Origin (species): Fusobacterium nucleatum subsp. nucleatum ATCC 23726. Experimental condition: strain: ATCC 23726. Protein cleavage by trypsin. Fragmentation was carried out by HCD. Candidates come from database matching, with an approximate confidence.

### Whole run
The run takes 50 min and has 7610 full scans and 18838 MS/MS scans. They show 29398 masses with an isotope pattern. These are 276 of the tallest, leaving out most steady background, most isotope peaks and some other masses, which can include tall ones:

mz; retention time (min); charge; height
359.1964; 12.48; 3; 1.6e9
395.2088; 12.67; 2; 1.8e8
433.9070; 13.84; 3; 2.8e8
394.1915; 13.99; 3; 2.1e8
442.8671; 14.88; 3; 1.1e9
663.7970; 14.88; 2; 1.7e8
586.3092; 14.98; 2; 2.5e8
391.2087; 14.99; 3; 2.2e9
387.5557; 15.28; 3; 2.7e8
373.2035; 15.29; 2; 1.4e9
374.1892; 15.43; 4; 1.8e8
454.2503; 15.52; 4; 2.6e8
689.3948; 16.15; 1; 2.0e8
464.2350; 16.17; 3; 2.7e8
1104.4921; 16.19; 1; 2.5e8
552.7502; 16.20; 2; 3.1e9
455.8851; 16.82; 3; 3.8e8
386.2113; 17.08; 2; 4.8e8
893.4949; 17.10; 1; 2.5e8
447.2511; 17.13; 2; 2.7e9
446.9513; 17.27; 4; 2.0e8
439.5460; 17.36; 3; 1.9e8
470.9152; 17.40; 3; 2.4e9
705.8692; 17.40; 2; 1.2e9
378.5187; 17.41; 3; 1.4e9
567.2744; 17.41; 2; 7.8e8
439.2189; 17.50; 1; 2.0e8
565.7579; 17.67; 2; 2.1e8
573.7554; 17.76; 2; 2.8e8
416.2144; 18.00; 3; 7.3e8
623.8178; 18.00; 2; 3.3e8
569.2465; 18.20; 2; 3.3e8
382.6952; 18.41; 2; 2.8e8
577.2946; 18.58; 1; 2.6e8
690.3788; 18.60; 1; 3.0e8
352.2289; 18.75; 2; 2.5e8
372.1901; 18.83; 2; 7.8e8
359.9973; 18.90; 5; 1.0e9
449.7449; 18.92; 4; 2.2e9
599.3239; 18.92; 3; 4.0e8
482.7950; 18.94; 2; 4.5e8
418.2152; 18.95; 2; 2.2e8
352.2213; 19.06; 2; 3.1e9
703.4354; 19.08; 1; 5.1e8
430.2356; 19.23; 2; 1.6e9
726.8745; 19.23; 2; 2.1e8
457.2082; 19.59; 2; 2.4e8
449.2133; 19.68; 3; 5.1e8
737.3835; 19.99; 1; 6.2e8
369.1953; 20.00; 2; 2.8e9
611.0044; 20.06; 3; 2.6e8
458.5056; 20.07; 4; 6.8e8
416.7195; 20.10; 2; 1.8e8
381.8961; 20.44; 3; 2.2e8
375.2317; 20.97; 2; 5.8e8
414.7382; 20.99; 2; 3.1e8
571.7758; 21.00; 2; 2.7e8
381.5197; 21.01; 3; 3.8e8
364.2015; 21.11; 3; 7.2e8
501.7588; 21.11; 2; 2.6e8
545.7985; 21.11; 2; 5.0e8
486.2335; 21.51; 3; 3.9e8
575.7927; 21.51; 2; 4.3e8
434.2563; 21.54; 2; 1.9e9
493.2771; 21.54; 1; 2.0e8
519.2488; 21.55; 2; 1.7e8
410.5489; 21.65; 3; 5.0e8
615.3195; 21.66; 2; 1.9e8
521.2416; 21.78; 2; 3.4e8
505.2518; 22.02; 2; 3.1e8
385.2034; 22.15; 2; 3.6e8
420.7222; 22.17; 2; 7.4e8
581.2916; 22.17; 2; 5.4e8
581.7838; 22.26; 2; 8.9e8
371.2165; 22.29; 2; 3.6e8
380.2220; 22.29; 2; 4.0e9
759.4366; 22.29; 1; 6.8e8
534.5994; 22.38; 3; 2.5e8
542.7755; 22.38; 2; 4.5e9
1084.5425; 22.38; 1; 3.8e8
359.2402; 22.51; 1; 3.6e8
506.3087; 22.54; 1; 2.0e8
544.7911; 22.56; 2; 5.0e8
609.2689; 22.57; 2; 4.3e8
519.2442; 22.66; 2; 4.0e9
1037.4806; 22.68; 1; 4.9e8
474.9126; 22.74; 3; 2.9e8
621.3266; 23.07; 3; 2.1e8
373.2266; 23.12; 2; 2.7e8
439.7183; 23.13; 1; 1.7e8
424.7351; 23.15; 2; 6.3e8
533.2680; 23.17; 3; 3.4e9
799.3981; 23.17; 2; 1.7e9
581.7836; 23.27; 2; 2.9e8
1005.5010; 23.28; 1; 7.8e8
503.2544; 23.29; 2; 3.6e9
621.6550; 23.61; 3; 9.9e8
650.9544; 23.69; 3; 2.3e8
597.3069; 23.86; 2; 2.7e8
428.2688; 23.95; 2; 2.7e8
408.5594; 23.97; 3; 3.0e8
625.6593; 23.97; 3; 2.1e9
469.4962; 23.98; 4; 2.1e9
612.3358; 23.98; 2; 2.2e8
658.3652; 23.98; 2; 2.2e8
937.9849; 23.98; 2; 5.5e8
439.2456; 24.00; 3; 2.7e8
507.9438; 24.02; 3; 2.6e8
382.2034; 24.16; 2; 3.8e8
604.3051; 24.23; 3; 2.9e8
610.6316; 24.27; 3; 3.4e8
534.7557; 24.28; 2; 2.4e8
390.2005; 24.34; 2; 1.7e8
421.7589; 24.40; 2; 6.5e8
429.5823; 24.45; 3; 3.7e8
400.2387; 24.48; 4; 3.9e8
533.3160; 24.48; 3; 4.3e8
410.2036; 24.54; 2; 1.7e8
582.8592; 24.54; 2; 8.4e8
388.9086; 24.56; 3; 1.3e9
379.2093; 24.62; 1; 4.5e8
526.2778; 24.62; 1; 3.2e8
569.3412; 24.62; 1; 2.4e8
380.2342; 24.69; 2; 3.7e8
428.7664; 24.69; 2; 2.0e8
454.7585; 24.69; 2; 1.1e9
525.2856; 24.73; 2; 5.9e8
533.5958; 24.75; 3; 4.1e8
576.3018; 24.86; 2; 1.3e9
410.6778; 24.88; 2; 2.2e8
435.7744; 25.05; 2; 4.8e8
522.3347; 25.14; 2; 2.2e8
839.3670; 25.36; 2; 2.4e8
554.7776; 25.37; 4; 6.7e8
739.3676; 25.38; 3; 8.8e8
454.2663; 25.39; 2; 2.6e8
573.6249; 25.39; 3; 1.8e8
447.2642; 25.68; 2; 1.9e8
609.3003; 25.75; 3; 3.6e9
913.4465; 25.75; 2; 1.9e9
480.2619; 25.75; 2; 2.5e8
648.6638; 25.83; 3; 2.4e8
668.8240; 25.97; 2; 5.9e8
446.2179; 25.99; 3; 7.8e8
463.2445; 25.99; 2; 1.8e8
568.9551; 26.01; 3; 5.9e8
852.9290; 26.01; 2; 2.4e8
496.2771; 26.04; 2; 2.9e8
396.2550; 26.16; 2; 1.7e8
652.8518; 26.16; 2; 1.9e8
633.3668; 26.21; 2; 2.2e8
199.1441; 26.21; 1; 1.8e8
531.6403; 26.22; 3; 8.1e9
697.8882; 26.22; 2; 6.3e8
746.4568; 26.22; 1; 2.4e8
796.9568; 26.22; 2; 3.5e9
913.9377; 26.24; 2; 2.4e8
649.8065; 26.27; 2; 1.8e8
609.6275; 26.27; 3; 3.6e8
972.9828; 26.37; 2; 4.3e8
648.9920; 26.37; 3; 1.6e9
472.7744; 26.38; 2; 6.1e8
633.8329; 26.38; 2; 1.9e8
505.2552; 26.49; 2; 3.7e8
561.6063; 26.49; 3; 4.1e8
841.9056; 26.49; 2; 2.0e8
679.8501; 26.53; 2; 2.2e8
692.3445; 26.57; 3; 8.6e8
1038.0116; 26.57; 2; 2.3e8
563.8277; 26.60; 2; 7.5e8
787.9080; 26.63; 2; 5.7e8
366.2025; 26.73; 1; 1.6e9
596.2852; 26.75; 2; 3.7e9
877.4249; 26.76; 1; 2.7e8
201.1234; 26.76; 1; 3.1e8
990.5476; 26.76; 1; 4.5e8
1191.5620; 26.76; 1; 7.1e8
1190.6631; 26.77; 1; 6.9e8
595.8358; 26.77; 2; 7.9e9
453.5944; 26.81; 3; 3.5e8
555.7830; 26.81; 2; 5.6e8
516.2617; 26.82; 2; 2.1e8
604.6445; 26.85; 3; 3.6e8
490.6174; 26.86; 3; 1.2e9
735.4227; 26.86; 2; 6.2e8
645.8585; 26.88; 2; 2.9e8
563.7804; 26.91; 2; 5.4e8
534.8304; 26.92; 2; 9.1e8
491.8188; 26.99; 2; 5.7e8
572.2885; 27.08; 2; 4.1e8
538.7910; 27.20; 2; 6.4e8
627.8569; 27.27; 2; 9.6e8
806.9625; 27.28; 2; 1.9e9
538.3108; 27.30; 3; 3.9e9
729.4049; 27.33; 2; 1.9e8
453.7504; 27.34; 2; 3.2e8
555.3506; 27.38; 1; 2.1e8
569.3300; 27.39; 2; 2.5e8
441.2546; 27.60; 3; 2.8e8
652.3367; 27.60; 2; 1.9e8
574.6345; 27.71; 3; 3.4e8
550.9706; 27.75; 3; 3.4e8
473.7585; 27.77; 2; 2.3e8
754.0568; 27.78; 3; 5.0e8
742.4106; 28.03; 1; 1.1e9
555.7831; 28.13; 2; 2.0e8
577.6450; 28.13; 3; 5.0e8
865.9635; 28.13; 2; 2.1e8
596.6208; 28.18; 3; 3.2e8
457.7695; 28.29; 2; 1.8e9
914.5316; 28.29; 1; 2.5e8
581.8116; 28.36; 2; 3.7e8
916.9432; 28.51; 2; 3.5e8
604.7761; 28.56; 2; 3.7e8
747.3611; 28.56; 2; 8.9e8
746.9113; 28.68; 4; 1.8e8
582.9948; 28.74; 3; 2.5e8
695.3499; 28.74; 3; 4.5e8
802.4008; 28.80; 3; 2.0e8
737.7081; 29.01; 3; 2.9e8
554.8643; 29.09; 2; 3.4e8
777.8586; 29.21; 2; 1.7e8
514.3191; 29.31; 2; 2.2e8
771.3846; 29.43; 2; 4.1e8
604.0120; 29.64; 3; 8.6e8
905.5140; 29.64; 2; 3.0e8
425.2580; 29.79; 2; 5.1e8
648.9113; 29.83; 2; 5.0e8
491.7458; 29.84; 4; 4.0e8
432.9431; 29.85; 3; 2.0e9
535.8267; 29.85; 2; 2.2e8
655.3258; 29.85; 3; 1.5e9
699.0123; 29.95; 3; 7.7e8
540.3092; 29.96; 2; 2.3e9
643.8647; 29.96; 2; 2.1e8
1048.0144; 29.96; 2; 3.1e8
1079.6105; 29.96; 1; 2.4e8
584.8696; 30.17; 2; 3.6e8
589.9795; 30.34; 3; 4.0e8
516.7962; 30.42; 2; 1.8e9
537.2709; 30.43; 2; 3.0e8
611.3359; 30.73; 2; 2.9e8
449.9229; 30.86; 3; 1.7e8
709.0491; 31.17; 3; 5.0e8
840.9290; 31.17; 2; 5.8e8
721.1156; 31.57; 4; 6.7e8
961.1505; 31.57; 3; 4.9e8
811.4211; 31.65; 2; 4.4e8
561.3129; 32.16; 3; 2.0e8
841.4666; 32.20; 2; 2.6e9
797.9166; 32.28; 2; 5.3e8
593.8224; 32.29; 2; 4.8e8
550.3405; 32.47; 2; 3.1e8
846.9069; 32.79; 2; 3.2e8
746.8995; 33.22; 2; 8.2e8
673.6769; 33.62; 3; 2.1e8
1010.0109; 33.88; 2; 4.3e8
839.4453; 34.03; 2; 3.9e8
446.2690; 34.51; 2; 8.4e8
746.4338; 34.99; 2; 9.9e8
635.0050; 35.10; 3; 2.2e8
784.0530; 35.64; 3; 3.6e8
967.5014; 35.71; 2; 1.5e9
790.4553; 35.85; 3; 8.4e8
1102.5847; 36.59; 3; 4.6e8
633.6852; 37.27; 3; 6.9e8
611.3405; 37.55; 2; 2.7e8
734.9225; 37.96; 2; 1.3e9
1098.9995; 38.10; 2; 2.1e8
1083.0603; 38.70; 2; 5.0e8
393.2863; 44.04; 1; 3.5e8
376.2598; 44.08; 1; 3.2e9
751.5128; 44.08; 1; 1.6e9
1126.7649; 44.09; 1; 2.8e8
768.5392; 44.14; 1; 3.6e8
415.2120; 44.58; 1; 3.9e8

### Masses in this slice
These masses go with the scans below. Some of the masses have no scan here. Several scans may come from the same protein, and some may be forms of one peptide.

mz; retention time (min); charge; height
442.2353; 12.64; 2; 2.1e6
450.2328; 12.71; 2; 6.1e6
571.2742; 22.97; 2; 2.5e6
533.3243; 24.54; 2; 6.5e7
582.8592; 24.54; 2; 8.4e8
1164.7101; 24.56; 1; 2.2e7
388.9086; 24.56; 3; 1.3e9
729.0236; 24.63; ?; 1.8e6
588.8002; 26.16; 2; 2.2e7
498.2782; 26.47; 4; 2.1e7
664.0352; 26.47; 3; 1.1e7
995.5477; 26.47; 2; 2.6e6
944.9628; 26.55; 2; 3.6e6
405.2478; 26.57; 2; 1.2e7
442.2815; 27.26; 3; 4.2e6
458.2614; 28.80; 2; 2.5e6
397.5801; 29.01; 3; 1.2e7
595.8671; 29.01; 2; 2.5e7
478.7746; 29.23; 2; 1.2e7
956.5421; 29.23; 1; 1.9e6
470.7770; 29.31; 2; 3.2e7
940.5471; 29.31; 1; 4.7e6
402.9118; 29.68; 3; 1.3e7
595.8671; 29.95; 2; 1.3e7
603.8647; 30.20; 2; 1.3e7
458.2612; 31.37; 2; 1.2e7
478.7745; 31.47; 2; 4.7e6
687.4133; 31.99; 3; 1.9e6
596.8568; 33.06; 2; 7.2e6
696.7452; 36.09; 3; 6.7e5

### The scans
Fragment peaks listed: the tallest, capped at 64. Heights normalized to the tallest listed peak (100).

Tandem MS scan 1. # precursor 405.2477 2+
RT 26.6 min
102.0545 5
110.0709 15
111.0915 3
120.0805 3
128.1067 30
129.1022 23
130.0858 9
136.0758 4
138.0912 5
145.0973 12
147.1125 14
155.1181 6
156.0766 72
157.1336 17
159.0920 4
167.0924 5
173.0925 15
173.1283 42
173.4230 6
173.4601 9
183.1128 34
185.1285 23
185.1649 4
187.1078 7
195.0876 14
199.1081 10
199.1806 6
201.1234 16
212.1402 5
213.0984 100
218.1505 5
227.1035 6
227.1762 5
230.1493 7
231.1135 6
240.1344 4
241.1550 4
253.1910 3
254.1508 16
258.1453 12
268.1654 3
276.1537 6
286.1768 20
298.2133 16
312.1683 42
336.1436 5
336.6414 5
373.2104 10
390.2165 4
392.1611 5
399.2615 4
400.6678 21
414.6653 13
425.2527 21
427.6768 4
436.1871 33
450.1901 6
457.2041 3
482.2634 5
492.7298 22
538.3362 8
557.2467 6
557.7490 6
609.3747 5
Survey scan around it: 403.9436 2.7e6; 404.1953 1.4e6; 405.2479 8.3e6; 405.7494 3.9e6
Sequence: VTALLVGH (99%)
Ions assigned: y2 = 213.0984; y1 = 156.0766; y3 = 312.1683; a2 = 173.1283; b2-H2O = 183.1128; internal AL = 185.1285; y4 = 425.2527; internal TAL = 286.1768; internal AL-CO = 157.1336; b2 = 201.1234; b3-H2O = 254.1508; internal ALL = 298.2133; internal TA = 173.0925; immonium H = 110.0709; y2-H2O = 195.0876; internal TA-CO = 145.0973; y5 = 538.3362; internal LL-CO = 199.1806; y6 = 609.3747; internal LL = 227.1762; internal TALL = 399.2615; internal TAL-H2O = 268.1654

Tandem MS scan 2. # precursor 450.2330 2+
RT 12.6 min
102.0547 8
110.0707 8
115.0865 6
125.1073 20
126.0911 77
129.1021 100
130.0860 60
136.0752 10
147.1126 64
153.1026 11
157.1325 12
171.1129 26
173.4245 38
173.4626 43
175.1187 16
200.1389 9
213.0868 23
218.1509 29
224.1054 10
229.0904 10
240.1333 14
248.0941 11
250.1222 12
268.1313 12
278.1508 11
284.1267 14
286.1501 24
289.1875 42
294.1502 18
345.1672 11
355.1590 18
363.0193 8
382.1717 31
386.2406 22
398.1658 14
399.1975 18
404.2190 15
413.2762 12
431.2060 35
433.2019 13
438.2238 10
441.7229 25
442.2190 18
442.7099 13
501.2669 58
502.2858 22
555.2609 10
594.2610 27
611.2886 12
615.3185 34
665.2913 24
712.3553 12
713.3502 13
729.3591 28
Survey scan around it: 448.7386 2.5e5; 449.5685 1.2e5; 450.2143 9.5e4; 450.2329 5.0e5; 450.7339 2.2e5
Sequence: [+42.0106]-KNNPDAAK (90%)
Ions assigned: y1-H2O = 129.1021; y1 = 147.1126; y1-NH3 = 130.0860; y5 = 501.2669; y3 = 289.1875; y6 = 615.3185; b3-NH3 = 382.1717; y2 = 218.1509; y7 = 729.3591; b5-NH3 = 594.2610; b1 = 171.1129; p-NH3 2+ = 441.7229; b6-NH3 = 665.2913; internal PD = 213.0868; b3 = 399.1975; y4 = 404.2190; internal NPDA = 398.1658; internal PDA = 284.1267; b5 = 611.2886; b2-NH3 = 268.1313; y2-H2O = 200.1389

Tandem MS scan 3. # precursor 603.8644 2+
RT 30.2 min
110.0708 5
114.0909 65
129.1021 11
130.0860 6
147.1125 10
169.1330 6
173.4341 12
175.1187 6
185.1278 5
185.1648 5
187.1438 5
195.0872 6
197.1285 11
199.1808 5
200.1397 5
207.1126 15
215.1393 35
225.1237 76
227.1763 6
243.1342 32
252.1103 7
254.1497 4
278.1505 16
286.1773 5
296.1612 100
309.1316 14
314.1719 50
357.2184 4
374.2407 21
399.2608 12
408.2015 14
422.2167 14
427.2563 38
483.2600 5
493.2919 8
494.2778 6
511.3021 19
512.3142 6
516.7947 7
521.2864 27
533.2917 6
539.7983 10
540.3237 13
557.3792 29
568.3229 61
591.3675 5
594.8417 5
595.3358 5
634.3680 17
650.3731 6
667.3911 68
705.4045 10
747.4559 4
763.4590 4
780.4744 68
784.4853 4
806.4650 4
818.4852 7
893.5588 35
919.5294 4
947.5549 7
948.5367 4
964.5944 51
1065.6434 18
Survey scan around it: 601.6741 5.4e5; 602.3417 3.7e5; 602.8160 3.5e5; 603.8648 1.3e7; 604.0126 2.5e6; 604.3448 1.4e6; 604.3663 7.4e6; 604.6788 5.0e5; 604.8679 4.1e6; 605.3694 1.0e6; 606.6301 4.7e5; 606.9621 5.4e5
Sequence: [+42.0106]-VTALLVGHNIK (90%)
Ions assigned: b3-H2O = 296.1612; b2-H2O = 225.1237; y6 = 667.3911; y7 = 780.4744; a1 = 114.0909; y5 = 568.3229; y9 = 964.5944; b3 = 314.1719; b4 = 427.2563; y8 = 893.5588; a2 = 215.1393; b2 = 243.1342; y3 = 374.2407; y4 = 511.3021; y10 = 1065.6434; internal GHNI = 422.2167; internal GHN = 309.1316; internal VGHN = 408.2015; a4 = 399.2608; y1-H2O = 129.1021; y1 = 147.1125; y4-H2O = 493.2919; internal HN = 252.1103; internal GH = 195.0872; y4-NH3 = 494.2778; y1-NH3 = 130.0860; internal LL = 227.1763; internal LL-CO = 199.1808; a3 = 286.1773; internal AL = 185.1278; immonium H = 110.0708; y3-NH3 = 357.2184

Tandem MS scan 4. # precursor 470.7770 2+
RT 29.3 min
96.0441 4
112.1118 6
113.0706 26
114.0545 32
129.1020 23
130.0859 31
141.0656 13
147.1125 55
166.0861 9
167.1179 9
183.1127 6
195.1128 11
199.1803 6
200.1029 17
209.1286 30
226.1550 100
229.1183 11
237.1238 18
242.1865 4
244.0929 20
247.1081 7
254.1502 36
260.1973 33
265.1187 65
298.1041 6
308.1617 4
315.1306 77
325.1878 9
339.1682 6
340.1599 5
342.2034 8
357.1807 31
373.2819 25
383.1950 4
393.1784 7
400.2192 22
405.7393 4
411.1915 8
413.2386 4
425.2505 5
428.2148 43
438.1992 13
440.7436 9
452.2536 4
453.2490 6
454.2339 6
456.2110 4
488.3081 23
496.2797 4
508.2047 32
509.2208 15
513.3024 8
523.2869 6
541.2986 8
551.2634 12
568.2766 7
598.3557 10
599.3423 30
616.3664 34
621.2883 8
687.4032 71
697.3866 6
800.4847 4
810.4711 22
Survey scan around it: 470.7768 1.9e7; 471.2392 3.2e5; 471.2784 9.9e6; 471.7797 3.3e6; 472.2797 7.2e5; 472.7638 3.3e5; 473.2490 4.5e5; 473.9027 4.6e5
Sequence: [+26.0157]-NLAQDLIK (85%)
Ions assigned: a2 = 226.1550; internal AQD = 315.1306; y6 = 687.4032; y1 = 147.1125; internal LAQD = 428.2148; b2 = 254.1502; y5 = 616.3664; y2 = 260.1973; y1-NH3 = 130.0859; y5-NH3 = 599.3423; a1 = 113.0706; y3 = 373.2819; y1-H2O = 129.1020; y4 = 488.3081; internal QD = 244.0929; b2-NH3 = 237.1238; internal AQ = 200.1029; b1 = 141.0656; internal DL = 229.1183; y5-H2O = 598.3557; b3 = 325.1878; internal DLI = 342.2034; b5 = 568.2766; b4 = 453.2490; a4 = 425.2505; y2-H2O = 242.1865; b3-NH3 = 308.1617; y7 = 800.4847

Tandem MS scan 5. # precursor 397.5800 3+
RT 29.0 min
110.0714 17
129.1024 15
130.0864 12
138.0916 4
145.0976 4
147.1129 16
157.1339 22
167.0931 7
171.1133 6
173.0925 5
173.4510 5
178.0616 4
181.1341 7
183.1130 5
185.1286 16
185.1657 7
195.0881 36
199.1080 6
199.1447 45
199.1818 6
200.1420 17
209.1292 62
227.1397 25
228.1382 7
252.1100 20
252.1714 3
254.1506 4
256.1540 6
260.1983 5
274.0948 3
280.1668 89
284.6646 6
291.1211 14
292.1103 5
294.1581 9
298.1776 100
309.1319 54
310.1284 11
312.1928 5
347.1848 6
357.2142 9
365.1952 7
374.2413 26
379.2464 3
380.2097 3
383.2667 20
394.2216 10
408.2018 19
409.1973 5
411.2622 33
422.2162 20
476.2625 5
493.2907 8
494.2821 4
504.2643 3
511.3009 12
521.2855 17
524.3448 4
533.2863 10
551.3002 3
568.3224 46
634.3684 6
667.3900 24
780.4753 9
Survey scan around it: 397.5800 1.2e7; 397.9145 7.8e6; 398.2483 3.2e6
Relative to scan 3, the neutral mass is about 16.00 Da lighter. Shared peaks include that scan's y1, y3, y4, y5, y6 and y7. Shifted by that mass: scan 3's b2 to 227.1397, b3 to 298.1776, b4 to 411.2622.
Sequence: [+26.0157]-VTALLVGHNIK (90%)
Ions assigned: b3 = 298.1776; b3-H2O = 280.1668; b2-H2O = 209.1292; internal GHN = 309.1319; y5 = 568.3224; a2 = 199.1447; internal GH = 195.0881; b4 = 411.2622; y3 = 374.2413; b2 = 227.1397; y6 = 667.3900; internal AL-CO = 157.1339; a4 = 383.2667; internal GHNI = 422.2162; internal HN = 252.1100; internal VGHN = 408.2018; immonium H = 110.0714; y1 = 147.1129; internal AL = 185.1286; y1-H2O = 129.1024; y1-NH3 = 130.0864; y4 = 511.3009; internal VGH = 294.1581; y3-NH3 = 357.2142; y7 = 780.4753; y4-H2O = 493.2907; internal HNI = 365.1952; internal GH-CO = 167.0931; y4 2+ = 256.1540; y5 2+ = 284.6646; internal TA = 173.0925; y2 = 260.1983; b5 = 524.3448; internal TA-CO = 145.0976; y5-NH3 = 551.3002

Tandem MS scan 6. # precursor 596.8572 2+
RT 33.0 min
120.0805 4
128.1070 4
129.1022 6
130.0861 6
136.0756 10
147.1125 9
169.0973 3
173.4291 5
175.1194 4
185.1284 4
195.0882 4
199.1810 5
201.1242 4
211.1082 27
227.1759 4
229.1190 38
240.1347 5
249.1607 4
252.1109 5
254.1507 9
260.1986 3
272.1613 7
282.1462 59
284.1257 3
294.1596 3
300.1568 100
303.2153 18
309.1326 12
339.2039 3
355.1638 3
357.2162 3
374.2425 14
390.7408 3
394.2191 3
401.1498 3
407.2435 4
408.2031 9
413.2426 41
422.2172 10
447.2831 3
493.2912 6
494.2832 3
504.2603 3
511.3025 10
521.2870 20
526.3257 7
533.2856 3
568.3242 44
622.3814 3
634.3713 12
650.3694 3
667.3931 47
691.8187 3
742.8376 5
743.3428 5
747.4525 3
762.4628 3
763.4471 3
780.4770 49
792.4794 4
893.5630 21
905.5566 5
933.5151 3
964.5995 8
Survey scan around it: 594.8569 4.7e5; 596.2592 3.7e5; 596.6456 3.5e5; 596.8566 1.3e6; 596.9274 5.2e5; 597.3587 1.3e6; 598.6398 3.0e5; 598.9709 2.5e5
Against scan 5, this peptide measures about 1.98 Da heavier. Recurring here: that scan's y1, y2, y3, y4, y5, y6 and y7. Moved by the same mass: that scan's b2 to 229.1190, b3 to 300.1568, b4 to 413.2426, b5 to 526.3257.
Sequence: [+27.9949]-VTALLVGHNIK (90%)
Ions assigned: b3 = 300.1568; b3-H2O = 282.1462; y7 = 780.4770; y6 = 667.3931; y5 = 568.3242; b4 = 413.2426; b2 = 229.1190; b2-H2O = 211.1082; y8 = 893.5630; y3 = 374.2425; internal GHN = 309.1326; internal GHNI = 422.2172; y4 = 511.3025; internal VGHN = 408.2031; y1 = 147.1125; y9 = 964.5995; b5 = 526.3257; a3 = 272.1613; y1-H2O = 129.1022; y1-NH3 = 130.0861; y4-H2O = 493.2912; internal LL-CO = 199.1810; internal HN = 252.1109; internal GH = 195.0882; a2 = 201.1242; internal AL = 185.1284; internal LL = 227.1759; internal LVGH = 407.2435; y7 2+ = 390.7408; internal VGH = 294.1596; y6-NH3 = 650.3694; y3-NH3 = 357.2162; y7-NH3 = 763.4471; b9 = 933.5151; y8 2+ = 447.2831; y2 = 260.1986

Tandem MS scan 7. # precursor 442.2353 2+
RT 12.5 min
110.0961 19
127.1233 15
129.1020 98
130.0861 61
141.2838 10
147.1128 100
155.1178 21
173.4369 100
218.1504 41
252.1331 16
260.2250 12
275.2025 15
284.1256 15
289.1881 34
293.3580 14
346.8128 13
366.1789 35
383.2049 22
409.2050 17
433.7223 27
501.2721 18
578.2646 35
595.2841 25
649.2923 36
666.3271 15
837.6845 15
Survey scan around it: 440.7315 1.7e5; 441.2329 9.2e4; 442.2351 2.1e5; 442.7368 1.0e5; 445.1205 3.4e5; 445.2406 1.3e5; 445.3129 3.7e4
Relative to scan 2, this peptide measures about 16.00 Da lighter. Recurring here: scan 2's y1, y2, y3 and y5. Shifted by that mass: scan 2's b1 to 155.1178, b3 to 383.2049, b5 to 595.2841.
Sequence: [+26.0157]-KNNPDAAK (90%)
Ions assigned: y1 = 147.1128; y1-H2O = 129.1020; y1-NH3 = 130.0861; y2 = 218.1504; b6-NH3 = 649.2923; b3-NH3 = 366.1789; b5-NH3 = 578.2646; y3 = 289.1881; p-NH3 2+ = 433.7223; b5 = 595.2841; b3 = 383.2049; b1 = 155.1178; y5 = 501.2721; b2-NH3 = 252.1331; b6 = 666.3271; internal PDA = 284.1256; a1 = 127.1233

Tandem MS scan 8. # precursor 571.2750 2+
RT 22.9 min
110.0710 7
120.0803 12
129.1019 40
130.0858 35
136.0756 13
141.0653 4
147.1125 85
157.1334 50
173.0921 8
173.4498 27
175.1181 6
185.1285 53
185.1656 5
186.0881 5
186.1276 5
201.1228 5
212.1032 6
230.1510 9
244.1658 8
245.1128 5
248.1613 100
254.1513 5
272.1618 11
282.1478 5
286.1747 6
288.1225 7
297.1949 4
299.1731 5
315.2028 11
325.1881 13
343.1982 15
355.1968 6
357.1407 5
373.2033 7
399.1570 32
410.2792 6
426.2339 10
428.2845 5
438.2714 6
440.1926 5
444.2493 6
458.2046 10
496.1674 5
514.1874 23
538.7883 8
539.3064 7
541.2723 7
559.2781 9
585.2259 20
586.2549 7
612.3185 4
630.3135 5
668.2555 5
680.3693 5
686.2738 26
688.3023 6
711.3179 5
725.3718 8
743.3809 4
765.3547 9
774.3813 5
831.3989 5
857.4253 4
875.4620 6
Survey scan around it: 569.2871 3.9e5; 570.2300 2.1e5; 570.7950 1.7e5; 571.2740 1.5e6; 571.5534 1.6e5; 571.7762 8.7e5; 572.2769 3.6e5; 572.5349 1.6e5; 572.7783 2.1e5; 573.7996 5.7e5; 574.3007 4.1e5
Sequence: IATGLTADC[+47.9847]TK (90%)
Ions assigned: y2 = 248.1613; y1 = 147.1125; b2 = 185.1285; a2 = 157.1334; y1-H2O = 129.1019; y1-NH3 = 130.0858; y3 = 399.1570; y6 = 686.2738; y4 = 514.1874; y5 = 585.2259; b4 = 343.1982; b4-H2O = 325.1881; a4 = 315.2028; internal TGL = 272.1618; y2-H2O = 230.1510; internal AT = 173.0921; b8-H2O = 725.3718; b5-H2O = 438.2714; b3 = 286.1747; internal TGL-H2O = 254.1513; y6-H2O = 668.2555; y4-H2O = 496.1674; b8 = 743.3809

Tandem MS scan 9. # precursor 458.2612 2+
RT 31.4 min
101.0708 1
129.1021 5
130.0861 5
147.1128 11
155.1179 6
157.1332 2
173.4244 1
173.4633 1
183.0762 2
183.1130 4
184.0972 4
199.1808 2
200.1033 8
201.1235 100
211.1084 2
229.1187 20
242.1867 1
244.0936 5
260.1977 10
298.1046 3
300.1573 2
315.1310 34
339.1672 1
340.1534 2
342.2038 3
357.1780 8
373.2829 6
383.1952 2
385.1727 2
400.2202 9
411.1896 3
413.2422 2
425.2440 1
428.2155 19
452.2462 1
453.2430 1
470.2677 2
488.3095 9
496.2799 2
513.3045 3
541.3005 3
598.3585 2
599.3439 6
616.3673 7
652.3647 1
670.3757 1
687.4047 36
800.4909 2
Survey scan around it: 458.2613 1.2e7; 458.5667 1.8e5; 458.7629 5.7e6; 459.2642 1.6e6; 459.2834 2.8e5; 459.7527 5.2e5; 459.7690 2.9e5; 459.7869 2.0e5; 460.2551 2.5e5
Relative to scan 4, the neutral mass is about 25.03 Da lighter. Shared peaks include that scan's y1, y2, y3, y4, y5, y6 and y7. Moved by the same mass: scan 4's b2 to 229.1187, b3 to 300.1573, b4 to 428.2155.
Sequence: N[+0.9840]LAQDLIK (99%)
Ions assigned: a2 = 201.1235; y6 = 687.4047; internal AQD = 315.1310; b2 = 229.1187; b4 = 428.2155; y1 = 147.1128; y2 = 260.1977; a4 = 400.2202; y4 = 488.3095; internal AQ = 200.1033; internal QDL = 357.1780; y5 = 616.3673; y3 = 373.2829; y5-NH3 = 599.3439; y1-NH3 = 130.0861; y1-H2O = 129.1021; internal QD = 244.0936; b4-NH3 = 411.1896; internal DLI = 342.2038; y7 = 800.4909; y5-H2O = 598.3585; b3 = 300.1573; b2-H2O = 211.1084; y2-H2O = 242.1867; y6-NH3 = 670.3757; immonium Q = 101.0708

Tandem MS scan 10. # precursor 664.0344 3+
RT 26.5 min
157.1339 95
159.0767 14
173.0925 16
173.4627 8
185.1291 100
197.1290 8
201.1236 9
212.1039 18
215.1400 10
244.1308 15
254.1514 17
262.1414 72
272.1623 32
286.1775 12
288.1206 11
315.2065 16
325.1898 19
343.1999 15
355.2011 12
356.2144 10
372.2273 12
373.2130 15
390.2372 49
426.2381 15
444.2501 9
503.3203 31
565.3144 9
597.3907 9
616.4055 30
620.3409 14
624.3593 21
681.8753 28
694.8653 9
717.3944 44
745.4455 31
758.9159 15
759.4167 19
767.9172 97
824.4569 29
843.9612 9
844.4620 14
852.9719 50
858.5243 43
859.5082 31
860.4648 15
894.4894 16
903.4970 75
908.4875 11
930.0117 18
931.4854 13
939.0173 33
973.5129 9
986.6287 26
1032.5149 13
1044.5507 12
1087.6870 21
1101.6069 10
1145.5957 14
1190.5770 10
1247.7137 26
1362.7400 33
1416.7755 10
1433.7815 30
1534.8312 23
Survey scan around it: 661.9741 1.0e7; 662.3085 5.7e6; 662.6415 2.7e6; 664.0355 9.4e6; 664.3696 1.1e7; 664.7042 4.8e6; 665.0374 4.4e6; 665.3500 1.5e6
Compared with scan 8, the neutral mass is about 848.55 Da heavier. The peaks in common include that scan's b2, b3 and b4. Shifted by that mass: scan 8's y3 to 1247.7137 (y10 here), y4 to 1362.7400 (y11 here), y5 to 1433.7815 (y12 here), y6 to 1534.8312 (y13 here).
Sequence: IATGLTADC[+57.0215]TKLELLKDK (99%)
Ions assigned: b2 = 185.1291; y13 2+ = 767.9172; a2 = 157.1339; y16 2+ = 903.4970; y2 = 262.1414; y15 2+ = 852.9719; y3 = 390.2372; y12 2+ = 717.3944; y7 = 858.5243; y11 = 1362.7400; y17 2+ = 939.0173; internal TGL = 272.1623; y4 = 503.3203; y6 = 745.4455; y12 = 1433.7815; y5 = 616.4055; y14 2+ = 824.4569; y11 2+ = 681.8753; y10 = 1247.7137; y8 = 986.6287; y13 = 1534.8312; y10 2+ = 624.3593; y9 = 1087.6870; y13-NH3 2+ = 759.4167; b4-H2O = 325.1898; y17-H2O 2+ = 930.0117; internal TGL-H2O = 254.1514; internal AT = 173.0925; a4 = 315.2065; y16-H2O 2+ = 894.4894; y3-NH3 = 373.2130; y2-H2O = 244.1308; y13-H2O 2+ = 758.9159; b4 = 343.1999; internal TG = 159.0767; y15-NH3 2+ = 844.4620; y3-H2O = 372.2273; b3 = 286.1775; internal TAD = 288.1206; y12-NH3 = 1416.7755; internal LT = 215.1400; y15-H2O 2+ = 843.9612; internal LT-H2O = 197.1290

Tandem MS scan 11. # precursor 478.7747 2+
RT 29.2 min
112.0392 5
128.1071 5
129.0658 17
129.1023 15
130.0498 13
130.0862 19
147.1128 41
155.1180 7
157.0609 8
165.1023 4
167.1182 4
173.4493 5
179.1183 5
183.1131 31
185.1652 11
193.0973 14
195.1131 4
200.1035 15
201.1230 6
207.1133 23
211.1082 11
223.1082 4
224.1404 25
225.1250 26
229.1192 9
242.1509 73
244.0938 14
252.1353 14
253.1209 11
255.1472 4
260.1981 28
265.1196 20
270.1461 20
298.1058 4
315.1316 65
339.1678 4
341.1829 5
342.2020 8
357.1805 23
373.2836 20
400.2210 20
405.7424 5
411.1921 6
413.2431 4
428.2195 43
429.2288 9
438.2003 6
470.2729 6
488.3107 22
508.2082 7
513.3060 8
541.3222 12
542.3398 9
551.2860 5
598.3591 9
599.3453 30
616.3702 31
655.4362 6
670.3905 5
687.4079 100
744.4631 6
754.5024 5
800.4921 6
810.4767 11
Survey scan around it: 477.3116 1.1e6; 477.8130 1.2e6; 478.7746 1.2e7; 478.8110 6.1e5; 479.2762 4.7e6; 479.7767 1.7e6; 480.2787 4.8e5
Relative to scan 4, this peptide measures about 16.00 Da heavier. The peaks in common include that scan's y1, y2, y3, y4, y5, y6 and y7. Shifted by that mass: scan 4's b1 to 157.0609, b2 to 270.1461, b3 to 341.1829.
Sequence: [+42.0106]-NLAQDLIK (85%)
Ions assigned: y6 = 687.4079; a2 = 242.1509; internal AQD = 315.1316; internal LAQD = 428.2195; y1 = 147.1128; y5 = 616.3702; y5-NH3 = 599.3453; y2 = 260.1981; internal QDL = 357.1805; y4 = 488.3107; b2 = 270.1461; y3 = 373.2836; y1-NH3 = 130.0862; a1 = 129.0658; y1-H2O = 129.1023; internal AQ = 200.1035; internal QD = 244.0938; b2-H2O = 252.1353; b2-NH3 = 253.1209; internal DL = 229.1192; y5-H2O = 598.3591; b1 = 157.0609; internal DLI = 342.2020; y7 = 800.4921; internal DL-CO = 201.1230; b3 = 341.1829

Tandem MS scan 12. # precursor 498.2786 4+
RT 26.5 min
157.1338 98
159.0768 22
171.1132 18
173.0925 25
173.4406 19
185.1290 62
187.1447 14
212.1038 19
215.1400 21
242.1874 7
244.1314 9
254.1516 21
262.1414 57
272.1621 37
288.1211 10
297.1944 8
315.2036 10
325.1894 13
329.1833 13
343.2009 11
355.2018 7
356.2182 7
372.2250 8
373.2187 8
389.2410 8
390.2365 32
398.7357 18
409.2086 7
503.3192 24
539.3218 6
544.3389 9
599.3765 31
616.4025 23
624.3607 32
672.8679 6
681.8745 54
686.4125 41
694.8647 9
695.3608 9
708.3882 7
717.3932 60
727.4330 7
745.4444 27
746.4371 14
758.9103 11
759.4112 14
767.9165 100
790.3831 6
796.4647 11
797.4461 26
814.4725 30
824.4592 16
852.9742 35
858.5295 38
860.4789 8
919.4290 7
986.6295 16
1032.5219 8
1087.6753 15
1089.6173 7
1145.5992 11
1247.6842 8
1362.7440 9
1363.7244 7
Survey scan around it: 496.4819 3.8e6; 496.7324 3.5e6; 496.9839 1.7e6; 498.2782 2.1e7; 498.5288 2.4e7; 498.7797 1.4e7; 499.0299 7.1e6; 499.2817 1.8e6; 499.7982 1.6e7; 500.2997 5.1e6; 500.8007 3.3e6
Same neutral mass as scan 10, at another charge and at about the same time. Recurring here: that scan's y9, y10 2+, y11, y11 2+, y12 2+, y13 2+, y14 2+ and y15 2+.
Sequence: IATGLTADC[+57.0215]TKLELLKDK (99%)
Ions assigned: y13 2+ = 767.9165; a2 = 157.1338; b2 = 185.1290; y12 2+ = 717.3932; y2 = 262.1414; y11 2+ = 681.8745; y7 = 858.5295; internal TGL = 272.1621; y15 2+ = 852.9742; y3 = 390.2365; y10 2+ = 624.3607; y5-NH3 = 599.3765; y6 = 745.4444; internal AT = 173.0925; y4 = 503.3192; y5 = 616.4025; internal TG = 159.0768; internal LT = 215.1400; internal TGL-H2O = 254.1516; internal GL = 171.1132; y14 2+ = 824.4592; y8 = 986.6295; y9 = 1087.6753; y13-NH3 2+ = 759.4112; internal LT-CO = 187.1447; b4-H2O = 325.1894; y13-H2O 2+ = 758.9103; b4 = 343.2009; internal TAD = 288.1211; a4 = 315.2036; y11 = 1362.7440; y9 2+ = 544.3389; y2-H2O = 244.1314; y3-H2O = 372.2250; y10 = 1247.6842; internal LEL = 356.2182; y12-H2O 2+ = 708.3882; y6-H2O = 727.4330; internal KL = 242.1874; b6-H2O = 539.3218; y11-H2O 2+ = 672.8679

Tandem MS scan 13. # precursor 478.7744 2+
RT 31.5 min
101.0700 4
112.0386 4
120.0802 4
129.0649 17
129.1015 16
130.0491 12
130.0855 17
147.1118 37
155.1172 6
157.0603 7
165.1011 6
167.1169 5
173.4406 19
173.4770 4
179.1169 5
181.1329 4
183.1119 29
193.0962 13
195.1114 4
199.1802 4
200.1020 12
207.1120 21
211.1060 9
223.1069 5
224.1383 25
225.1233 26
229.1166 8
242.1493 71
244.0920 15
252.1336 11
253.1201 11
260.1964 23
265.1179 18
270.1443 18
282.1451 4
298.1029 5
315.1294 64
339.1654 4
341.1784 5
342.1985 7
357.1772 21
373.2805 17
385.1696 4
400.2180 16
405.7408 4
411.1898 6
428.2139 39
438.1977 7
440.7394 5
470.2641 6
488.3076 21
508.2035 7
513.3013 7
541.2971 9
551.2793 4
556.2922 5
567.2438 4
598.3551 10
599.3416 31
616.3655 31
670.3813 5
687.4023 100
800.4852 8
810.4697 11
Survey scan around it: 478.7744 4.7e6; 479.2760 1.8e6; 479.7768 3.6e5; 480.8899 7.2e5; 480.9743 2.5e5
Same precursor as scan 11, but 2 min later. Recurring here: scan 11's b3, y1, y2, y3, y4, y5, y6 and y7.
Sequence: [+42.0106]-NLAQDLIK (80%)
Ions assigned: y6 = 687.4023; a2 = 242.1493; internal AQD = 315.1294; internal LAQD = 428.2139; y1 = 147.1118; y5 = 616.3655; y5-NH3 = 599.3416; y2 = 260.1964; internal QDL = 357.1772; y4 = 488.3076; b2 = 270.1443; y1-NH3 = 130.0855; y3 = 373.2805; a1 = 129.0649; y1-H2O = 129.1015; internal QD = 244.0920; internal AQ = 200.1020; b2-H2O = 252.1336; b2-NH3 = 253.1201; y5-H2O = 598.3551; internal DL = 229.1166; y7 = 800.4852; b1 = 157.0603; p-NH3 2+ = 470.2641; b3 = 341.1784; y6-NH3 = 670.3813; b5-NH3 = 567.2438; immonium Q = 101.0700

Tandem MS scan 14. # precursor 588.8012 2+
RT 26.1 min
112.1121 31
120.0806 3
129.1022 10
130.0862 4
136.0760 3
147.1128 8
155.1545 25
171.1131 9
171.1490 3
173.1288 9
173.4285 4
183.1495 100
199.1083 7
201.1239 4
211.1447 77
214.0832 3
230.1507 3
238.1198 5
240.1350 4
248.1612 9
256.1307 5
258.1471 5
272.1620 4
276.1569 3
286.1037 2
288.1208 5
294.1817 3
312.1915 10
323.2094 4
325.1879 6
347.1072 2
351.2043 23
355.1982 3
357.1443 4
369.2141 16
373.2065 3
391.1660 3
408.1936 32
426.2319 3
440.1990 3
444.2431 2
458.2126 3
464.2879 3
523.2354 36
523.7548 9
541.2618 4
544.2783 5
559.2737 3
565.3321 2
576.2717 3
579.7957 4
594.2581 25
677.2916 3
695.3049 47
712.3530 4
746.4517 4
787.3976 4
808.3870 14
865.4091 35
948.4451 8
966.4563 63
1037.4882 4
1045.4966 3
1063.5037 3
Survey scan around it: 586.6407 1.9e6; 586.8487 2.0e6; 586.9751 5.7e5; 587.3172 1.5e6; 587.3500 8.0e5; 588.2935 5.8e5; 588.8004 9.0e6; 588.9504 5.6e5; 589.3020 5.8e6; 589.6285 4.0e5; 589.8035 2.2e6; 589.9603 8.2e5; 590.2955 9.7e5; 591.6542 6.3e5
Sequence: [+26.0157]-IATGLTADC[+57.0215]TK (65%)
Ions assigned: a2 = 183.1495; b2 = 211.1447; y9 = 966.4563; y6 = 695.3049; y8 = 865.4091; y3 = 408.1936; a1 = 112.1121; y5 = 594.2581; b4-H2O = 351.2043; b4 = 369.2141; y7 = 808.3870; y1-H2O = 129.1022; b3 = 312.1915; internal GL = 171.1131; y2 = 248.1612; y9-H2O = 948.4451; y1 = 147.1128; internal TAD = 288.1208; p-H2O 2+ = 579.7957; internal TGL = 272.1620; y1-NH3 = 130.0862; y10 = 1037.4882; y6-H2O = 677.2916; b3-H2O = 294.1817; internal TGLT = 373.2065; b5-H2O = 464.2879; y2-H2O = 230.1507; y3-NH3 = 391.1660; b6-H2O = 565.3321

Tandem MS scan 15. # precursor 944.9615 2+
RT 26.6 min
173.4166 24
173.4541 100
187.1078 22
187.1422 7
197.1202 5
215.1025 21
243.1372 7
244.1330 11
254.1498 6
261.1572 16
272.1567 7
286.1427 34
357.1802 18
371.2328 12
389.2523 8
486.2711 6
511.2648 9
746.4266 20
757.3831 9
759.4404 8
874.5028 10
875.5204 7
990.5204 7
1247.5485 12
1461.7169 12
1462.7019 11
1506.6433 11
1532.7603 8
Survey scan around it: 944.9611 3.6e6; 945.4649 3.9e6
Sequence: DVAAATLEEDDQELKNK (90%)
Ions assigned: b3 = 286.1427; a2 = 187.1078; b2 = 215.1025; b4 = 357.1802; y2 = 261.1572; internal ELK = 371.2328; y12 = 1461.7169; y2-NH3 = 244.1330; y13 = 1532.7603; y3 = 389.2523; y6 = 759.4404

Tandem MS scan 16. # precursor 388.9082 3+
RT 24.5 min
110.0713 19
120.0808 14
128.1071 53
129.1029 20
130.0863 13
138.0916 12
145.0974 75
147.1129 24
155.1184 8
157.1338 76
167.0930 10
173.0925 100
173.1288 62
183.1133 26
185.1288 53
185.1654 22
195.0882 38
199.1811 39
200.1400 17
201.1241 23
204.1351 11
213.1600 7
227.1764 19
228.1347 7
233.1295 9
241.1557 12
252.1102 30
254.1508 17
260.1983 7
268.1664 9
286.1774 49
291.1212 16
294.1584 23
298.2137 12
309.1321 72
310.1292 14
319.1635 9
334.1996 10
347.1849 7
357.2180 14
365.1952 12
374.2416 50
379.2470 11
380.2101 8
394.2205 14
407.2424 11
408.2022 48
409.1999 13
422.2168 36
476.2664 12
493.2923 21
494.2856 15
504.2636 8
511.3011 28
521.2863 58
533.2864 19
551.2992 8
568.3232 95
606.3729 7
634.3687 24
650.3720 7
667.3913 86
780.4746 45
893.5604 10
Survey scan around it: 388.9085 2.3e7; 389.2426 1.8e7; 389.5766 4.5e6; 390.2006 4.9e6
Relative to scan 5, this peptide measures about 26.02 Da lighter. Shared peaks include that scan's y1, y2, y3, y4, y5, y6 and y7. Shifted by that mass: that scan's b2 to 201.1241.
Sequence: VTALLVGHNIK (99%)
Ions assigned: y5 = 568.3232; y6 = 667.3913; internal GHN = 309.1321; a2 = 173.1288; y3 = 374.2416; internal TAL = 286.1774; internal VGHN = 408.2022; y7 = 780.4746; internal GHNI = 422.2168; y4 = 511.3011; b2-H2O = 183.1133; y1 = 147.1129; internal VGH = 294.1584; b2 = 201.1241; y4-H2O = 493.2923; y1-H2O = 129.1029; immonium H = 110.0713; b3-H2O = 254.1508; y3-NH3 = 357.2180; y1-NH3 = 130.0863; internal HNI = 365.1952; internal ALL = 298.2137; internal LVGH = 407.2424; y6 2+ = 334.1996; y8 = 893.5604; internal TAL-H2O = 268.1664; y5-NH3 = 551.2992; y2 = 260.1983

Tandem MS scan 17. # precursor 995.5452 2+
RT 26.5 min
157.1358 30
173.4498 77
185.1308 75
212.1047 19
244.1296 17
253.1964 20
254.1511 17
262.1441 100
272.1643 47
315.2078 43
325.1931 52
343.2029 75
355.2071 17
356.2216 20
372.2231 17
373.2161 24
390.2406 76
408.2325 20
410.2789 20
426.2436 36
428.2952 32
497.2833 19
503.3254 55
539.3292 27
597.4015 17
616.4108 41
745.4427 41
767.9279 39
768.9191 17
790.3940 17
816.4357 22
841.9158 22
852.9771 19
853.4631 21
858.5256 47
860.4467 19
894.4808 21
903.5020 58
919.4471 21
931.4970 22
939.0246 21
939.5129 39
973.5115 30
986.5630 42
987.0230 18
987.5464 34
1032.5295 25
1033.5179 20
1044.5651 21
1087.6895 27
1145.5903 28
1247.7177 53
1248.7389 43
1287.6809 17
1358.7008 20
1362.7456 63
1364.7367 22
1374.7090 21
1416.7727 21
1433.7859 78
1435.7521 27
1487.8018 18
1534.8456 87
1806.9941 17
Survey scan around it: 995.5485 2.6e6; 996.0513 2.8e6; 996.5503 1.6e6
Same neutral mass as scan 10, at another charge and at about the same time. Recurring here: scan 10's y10, y11, y12, y13, y13 2+, y15 2+, y16 2+ and y17 2+.
Sequence: IATGLTADC[+57.0215]TKLELLKDK (99%)
Ions assigned: y2 = 262.1441; y13 = 1534.8456; y12 = 1433.7859; y3 = 390.2406; b4 = 343.2029; b2 = 185.1308; y11 = 1362.7456; y16 2+ = 903.5020; y4 = 503.3254; y10 = 1247.7177; b4-H2O = 325.1931; internal TGL = 272.1643; a4 = 315.2078; p-H2O 2+ = 986.5630; y5 = 616.4108; y13 2+ = 767.9279; a2 = 157.1358; y9 = 1087.6895; b6-H2O = 539.3292; y3-NH3 = 373.2161; y12-NH3 = 1416.7727; b13 = 1374.7090; y17 2+ = 939.0246; y16-H2O 2+ = 894.4808; internal LEL = 356.2216; y15 2+ = 852.9771; b14 = 1487.8018; y2-H2O = 244.1296; internal TGL-H2O = 254.1511; y3-H2O = 372.2231

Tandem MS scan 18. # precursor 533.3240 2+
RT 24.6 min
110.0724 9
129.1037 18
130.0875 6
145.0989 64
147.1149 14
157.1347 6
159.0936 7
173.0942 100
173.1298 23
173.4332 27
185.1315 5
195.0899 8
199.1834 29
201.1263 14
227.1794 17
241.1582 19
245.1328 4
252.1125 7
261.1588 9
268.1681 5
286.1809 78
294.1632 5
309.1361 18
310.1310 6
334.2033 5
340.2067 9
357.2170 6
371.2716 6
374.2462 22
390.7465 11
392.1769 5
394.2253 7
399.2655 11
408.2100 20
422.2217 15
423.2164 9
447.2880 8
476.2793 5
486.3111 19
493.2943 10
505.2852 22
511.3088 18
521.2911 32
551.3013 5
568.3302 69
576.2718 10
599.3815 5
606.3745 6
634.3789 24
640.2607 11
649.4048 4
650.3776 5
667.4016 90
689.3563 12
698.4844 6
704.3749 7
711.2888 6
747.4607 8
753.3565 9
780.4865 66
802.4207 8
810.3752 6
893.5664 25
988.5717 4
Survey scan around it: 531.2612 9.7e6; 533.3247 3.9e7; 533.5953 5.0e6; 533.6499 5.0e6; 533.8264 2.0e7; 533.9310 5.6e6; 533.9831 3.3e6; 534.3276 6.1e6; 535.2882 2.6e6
Against scan 16, this peptide measures about 99.07 Da lighter. The two peak together, so the shorter may have broken off the longer in the ion source. Shared peaks include that scan's y1, y3, y4, y5, y6, y6 2+, y7 and y8.
Sequence: TALLVGHNIK (99%)
Ions assigned: b2 = 173.0942; y6 = 667.4016; b3 = 286.1809; y5 = 568.3302; y7 = 780.4865; a2 = 145.0989; internal LL-CO = 199.1834; y8 = 893.5664; y3 = 374.2462; internal GHN = 309.1361; y1-H2O = 129.1037; y4 = 511.3088; internal LL = 227.1794; internal GHNI = 422.2217; y1 = 147.1149; y7 2+ = 390.7465; b4 = 399.2655; y4-H2O = 493.2943; immonium H = 110.0724; internal GH = 195.0899; y8 2+ = 447.2880; internal HN = 252.1125; internal AL-CO = 157.1347; y3-NH3 = 357.2170; y1-NH3 = 130.0875; a4 = 371.2716; internal AL = 185.1315; y6 2+ = 334.2033; internal VGH = 294.1632; y6-NH3 = 650.3776; b3-H2O = 268.1681; y5-NH3 = 551.3013

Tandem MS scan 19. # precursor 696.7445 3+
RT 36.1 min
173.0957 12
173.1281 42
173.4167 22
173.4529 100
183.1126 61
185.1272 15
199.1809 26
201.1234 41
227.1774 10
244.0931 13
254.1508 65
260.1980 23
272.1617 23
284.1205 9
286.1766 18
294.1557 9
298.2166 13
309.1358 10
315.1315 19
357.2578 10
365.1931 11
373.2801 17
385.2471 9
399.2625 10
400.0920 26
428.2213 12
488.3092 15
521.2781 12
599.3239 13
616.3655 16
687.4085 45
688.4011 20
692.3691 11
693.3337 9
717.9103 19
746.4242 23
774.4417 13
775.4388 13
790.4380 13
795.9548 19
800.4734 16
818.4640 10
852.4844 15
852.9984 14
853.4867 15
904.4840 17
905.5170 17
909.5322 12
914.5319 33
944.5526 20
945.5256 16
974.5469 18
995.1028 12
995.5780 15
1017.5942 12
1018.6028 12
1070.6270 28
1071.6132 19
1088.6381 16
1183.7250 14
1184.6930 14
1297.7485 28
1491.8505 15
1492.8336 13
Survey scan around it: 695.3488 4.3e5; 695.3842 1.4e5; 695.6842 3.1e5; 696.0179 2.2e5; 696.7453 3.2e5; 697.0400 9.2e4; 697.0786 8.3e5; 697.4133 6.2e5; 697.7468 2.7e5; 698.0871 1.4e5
Compared with scan 16, the neutral mass is about 923.51 Da heavier. The peaks in common include scan 16's b2 and y2. Shifted by that mass, divided by the ion's charge: scan 16's y1 to 1070.6270 (y9 here), y3 to 1297.7485 (y11 here), y5 to 1491.8505 (y13 here), y6 2+ to 795.9548 (y14 2+ here).
Sequence: VTALLVGHNIK[+27.9949]NLAQDLIK (90%)
Ions assigned: b3-H2O = 254.1508; b2-H2O = 183.1126; y6 = 687.4085; a2 = 173.1281; b2 = 201.1234; y8 = 914.5319; y11 = 1297.7485; y9 = 1070.6270; internal LL-CO = 199.1809; b3 = 272.1617; y13 2+ = 746.4242; y2 = 260.1980; y17 2+ = 944.5526; y12 2+ = 717.9103; y14 2+ = 795.9548; internal AQD = 315.1315; internal TAL = 286.1766; b9 = 905.5170; y3 = 373.2801; y7 = 800.4734; y5 = 616.3655; internal AL = 185.1272; y15 2+ = 852.4844; y4 = 488.3092; y13 = 1491.8505; y10 = 1183.7250; internal QD = 244.0931; b10 = 1018.6028; internal HNI = 365.1931; internal TALL = 399.2625; internal LL = 227.1774; b4 = 385.2471; internal VGH = 294.1557

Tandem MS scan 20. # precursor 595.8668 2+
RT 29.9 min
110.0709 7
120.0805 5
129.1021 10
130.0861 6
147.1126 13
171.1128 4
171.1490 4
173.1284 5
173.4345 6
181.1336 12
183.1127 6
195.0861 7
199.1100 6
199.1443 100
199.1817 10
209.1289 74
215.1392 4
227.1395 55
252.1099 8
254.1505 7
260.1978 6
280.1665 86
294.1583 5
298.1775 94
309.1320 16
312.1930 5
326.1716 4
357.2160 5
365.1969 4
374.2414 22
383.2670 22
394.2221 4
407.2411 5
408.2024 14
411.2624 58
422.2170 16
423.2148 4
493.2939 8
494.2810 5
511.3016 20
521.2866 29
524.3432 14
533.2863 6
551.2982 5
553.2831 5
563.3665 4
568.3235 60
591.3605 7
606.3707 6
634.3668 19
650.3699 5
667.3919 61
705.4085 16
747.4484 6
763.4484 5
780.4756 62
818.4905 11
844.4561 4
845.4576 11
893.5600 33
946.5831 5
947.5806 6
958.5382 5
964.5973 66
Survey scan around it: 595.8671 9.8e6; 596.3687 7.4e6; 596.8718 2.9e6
The same neutral mass as scan 5, in a different charge state. Recurring here: scan 5's b5, y1, y2, y3, y4, y5, y6 and y7.
Sequence: [+26.0157]-VTALLVGHNIK (90%)
Ions assigned: a2 = 199.1443; b3 = 298.1775; b3-H2O = 280.1665; b2-H2O = 209.1289; y9 = 964.5973; y7 = 780.4756; y6 = 667.3919; y5 = 568.3235; b4 = 411.2624; b2 = 227.1395; y8 = 893.5600; a4 = 383.2670; y3 = 374.2414; y4 = 511.3016; internal GHN = 309.1320; internal GHNI = 422.2170; internal VGHN = 408.2024; b5 = 524.3432; y1 = 147.1126; y1-H2O = 129.1021; y4-H2O = 493.2939; internal HN = 252.1099; immonium H = 110.0709; y1-NH3 = 130.0861; y2 = 260.1978; internal VGH = 294.1583; y5-NH3 = 551.2982; y3-NH3 = 357.2160; y6-NH3 = 650.3699; internal LVGH = 407.2411; y7-NH3 = 763.4484; internal HNI = 365.1969

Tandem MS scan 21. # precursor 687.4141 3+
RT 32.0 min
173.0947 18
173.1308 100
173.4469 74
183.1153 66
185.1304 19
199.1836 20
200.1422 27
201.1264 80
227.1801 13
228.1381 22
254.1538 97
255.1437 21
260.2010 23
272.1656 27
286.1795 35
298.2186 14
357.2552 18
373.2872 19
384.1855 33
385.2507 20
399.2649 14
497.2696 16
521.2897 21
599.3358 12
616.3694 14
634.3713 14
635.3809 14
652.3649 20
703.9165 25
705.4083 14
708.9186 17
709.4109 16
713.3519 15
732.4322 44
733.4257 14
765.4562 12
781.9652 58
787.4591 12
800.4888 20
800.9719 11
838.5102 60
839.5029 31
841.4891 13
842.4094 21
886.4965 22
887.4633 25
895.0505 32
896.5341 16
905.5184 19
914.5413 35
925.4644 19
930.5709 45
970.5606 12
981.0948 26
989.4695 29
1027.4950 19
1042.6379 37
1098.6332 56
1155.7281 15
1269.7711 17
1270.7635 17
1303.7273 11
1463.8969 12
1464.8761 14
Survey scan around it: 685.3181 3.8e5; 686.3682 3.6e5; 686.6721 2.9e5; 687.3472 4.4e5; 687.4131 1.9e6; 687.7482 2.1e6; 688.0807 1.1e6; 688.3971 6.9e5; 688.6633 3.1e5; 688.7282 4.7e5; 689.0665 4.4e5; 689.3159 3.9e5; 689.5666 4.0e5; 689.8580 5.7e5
Relative to scan 19, this peptide measures about 27.99 Da lighter. The peaks in common include scan 19's b2, b3, b4, y2, y3, y5, y7 and y8. Moved by the same mass, divided by the ion's charge: that scan's y9 to 1042.6379, y10 to 1155.7281, y11 to 1269.7711, y12 2+ to 703.9165, y13 2+ to 732.4322.
Sequence: VTALLVGHNIKNLAQDLIK (99%)
Ions assigned: a2 = 173.1308; b3-H2O = 254.1538; b2 = 201.1264; b2-H2O = 183.1153; y15 2+ = 838.5102; y14 2+ = 781.9652; y17 2+ = 930.5709; y13 2+ = 732.4322; y9 = 1042.6379; y8 = 914.5413; internal TAL = 286.1795; y16 2+ = 895.0505; internal NI-CO = 200.1422; b3 = 272.1656; y18 2+ = 981.0948; y12 2+ = 703.9165; y2 = 260.2010; internal NI = 228.1381; y7 = 800.4888; internal LL-CO = 199.1836; b4 = 385.2507; y3 = 373.2872; internal AL = 185.1304; internal TA = 173.0947; a4 = 357.2552; y11 13C = 1270.7635; y11 = 1269.7711; y8-H2O = 896.5341; y10 = 1155.7281; y11 2+ = 635.3809; internal ALL = 298.2186; internal TALL = 399.2649; y5 = 616.3694; internal LL = 227.1801

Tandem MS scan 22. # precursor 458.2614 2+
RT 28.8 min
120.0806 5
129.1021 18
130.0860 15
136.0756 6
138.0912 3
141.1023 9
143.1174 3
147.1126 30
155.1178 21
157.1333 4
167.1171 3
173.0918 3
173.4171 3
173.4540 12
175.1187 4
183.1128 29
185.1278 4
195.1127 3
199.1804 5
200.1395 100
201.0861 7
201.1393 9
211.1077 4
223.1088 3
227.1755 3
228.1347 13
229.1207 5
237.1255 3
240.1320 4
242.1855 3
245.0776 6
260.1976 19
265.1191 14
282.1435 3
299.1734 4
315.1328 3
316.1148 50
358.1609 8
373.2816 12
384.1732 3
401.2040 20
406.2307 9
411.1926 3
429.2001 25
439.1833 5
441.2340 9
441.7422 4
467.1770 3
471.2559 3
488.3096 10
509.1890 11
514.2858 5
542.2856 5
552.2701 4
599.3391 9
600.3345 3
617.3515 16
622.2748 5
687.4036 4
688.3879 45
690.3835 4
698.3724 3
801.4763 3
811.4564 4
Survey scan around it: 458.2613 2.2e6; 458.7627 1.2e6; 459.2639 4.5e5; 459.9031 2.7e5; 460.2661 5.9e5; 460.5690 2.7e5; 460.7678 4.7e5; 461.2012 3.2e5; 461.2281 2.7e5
The same precursor as scan 9, but 3 min earlier. A modification may sit on another residue here, which would move the fragments between the two sites. Recurring here: that scan's y1, y2, y3 and y4.
Sequence: NLAQ[+0.9840]DLIK (99%)
Ions assigned: a2 = 200.1395; internal AQ[+0.9840]D = 316.1148; y6 = 688.3879; y1 = 147.1126; internal LAQ[+0.9840]D = 429.2001; y2 = 260.1976; y1-H2O = 129.1021; y5 = 617.3515; y1-NH3 = 130.0860; b2 = 228.1347; y3 = 373.2816; y4 = 488.3096; y5-H2O = 599.3391; internal Q[+0.9840]DL = 358.1609; internal AQ[+0.9840] = 201.0861; internal Q[+0.9840]D = 245.0776; internal LI-CO = 199.1804; internal DL = 229.1207; b2-NH3 = 211.1077; internal LA = 185.1278; internal LA-CO = 157.1333; b3 = 299.1734; y2-H2O = 242.1855; y7 = 801.4763; b3-NH3 = 282.1435; internal AQ[+0.9840]-CO = 173.0918; internal LI = 227.1755; b4-NH3 = 411.1926

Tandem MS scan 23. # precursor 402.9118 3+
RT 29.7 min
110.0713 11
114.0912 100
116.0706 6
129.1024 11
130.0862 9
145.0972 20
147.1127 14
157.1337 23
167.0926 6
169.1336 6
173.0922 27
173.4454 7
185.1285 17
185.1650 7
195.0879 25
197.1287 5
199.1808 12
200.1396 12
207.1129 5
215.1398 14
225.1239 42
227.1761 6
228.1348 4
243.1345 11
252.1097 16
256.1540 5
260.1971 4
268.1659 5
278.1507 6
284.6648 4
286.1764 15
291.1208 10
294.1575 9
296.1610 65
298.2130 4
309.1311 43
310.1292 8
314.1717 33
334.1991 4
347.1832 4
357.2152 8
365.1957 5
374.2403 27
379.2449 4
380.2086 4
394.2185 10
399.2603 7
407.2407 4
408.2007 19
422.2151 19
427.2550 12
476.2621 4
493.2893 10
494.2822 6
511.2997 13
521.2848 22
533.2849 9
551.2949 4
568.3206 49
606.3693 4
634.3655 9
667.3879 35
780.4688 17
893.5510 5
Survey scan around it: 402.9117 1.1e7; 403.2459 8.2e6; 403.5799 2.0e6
The same neutral mass as scan 3, at another charge. Recurring here: scan 3's b4, y1, y3, y4, y5, y6, y7 and y8.
Sequence: [+42.0106]-VTALLVGHNIK (90%)
Ions assigned: a1 = 114.0912; b3-H2O = 296.1610; y5 = 568.3206; internal GHN = 309.1311; b2-H2O = 225.1239; y6 = 667.3879; b3 = 314.1717; y3 = 374.2403; internal TA = 173.0922; internal GH = 195.0879; internal AL-CO = 157.1337; internal TA-CO = 145.0972; internal VGHN = 408.2007; internal GHNI = 422.2151; y7 = 780.4688; internal AL = 185.1285; internal HN = 252.1097; a3 = 286.1764; a2 = 215.1398; y1 = 147.1127; y4 = 511.2997; internal LL-CO = 199.1808; b4 = 427.2550; internal NI-CO = 200.1396; immonium H = 110.0713; y1-H2O = 129.1024; b2 = 243.1345; y4-H2O = 493.2893; y1-NH3 = 130.0862; internal VGH = 294.1575; y3-NH3 = 357.2152; a4 = 399.2603; internal LL = 227.1761; internal GH-CO = 167.0926; y8 = 893.5510; internal HNI = 365.1957; y4 2+ = 256.1540; internal NI = 228.1348; internal LVGH = 407.2407; y6 2+ = 334.1991; y5 2+ = 284.6648; y2 = 260.1971; y5-NH3 = 551.2949; internal ALL = 298.2130

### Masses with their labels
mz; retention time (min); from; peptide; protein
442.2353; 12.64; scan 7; [+26.0157]-KNNPDAAK; etfA
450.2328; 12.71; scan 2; [+42.0106]-KNNPDAAK; etfA
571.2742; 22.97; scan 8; IATGLTADC[+47.9847]TK; etfA
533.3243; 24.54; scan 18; TALLVGHNIK; etfA
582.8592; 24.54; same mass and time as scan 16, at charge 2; VTALLVGHNIK; etfA
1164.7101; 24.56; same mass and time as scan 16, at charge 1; VTALLVGHNIK; etfA
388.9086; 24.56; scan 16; VTALLVGHNIK; etfA
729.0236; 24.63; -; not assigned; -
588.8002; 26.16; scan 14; [+26.0157]-IATGLTADC[+57.0215]TK (uncertain); etfA, if the peptide is right
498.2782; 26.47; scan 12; IATGLTADC[+57.0215]TKLELLKDK; etfA
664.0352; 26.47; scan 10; IATGLTADC[+57.0215]TKLELLKDK; etfA
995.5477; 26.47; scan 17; IATGLTADC[+57.0215]TKLELLKDK; etfA
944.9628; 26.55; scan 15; DVAAATLEEDDQELKNK; etfA
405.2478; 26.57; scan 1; VTALLVGH; etfA
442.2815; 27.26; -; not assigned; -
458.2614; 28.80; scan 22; NLAQ[+0.9840]DLIK; etfA
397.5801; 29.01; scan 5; [+26.0157]-VTALLVGHNIK; etfA
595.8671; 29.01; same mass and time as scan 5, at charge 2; [+26.0157]-VTALLVGHNIK; etfA
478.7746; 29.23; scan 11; [+42.0106]-NLAQDLIK; etfA
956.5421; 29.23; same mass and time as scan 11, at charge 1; [+42.0106]-NLAQDLIK; etfA
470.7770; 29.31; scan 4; [+26.0157]-NLAQDLIK; etfA
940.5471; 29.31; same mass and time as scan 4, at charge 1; [+26.0157]-NLAQDLIK; etfA
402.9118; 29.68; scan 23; [+42.0106]-VTALLVGHNIK; etfA
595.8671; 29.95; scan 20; [+26.0157]-VTALLVGHNIK; etfA
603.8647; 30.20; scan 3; [+42.0106]-VTALLVGHNIK; etfA
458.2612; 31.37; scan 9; N[+0.9840]LAQDLIK; etfA
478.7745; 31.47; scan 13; [+42.0106]-NLAQDLIK (uncertain); etfA, if the peptide is right
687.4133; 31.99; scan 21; VTALLVGHNIKNLAQDLIK; etfA
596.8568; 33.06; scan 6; [+27.9949]-VTALLVGHNIK; etfA
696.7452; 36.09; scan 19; VTALLVGHNIK[+27.9949]NLAQDLIK; etfA

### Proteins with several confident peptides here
- Scans 1, 2, 3, 4, 5, 6, 7, 8, 9, 10, 11, 12, 15, 16, 17, 18, 19, 20, 21, 22 and 23: 9 peptides of Electron transfer flavoprotein FAD-binding domain protein (etfA, D5RDU7). These scans cover residues 66-82, 88-114 and 171-188 of its 391 residues. Scans 13 and 14 may belong here too.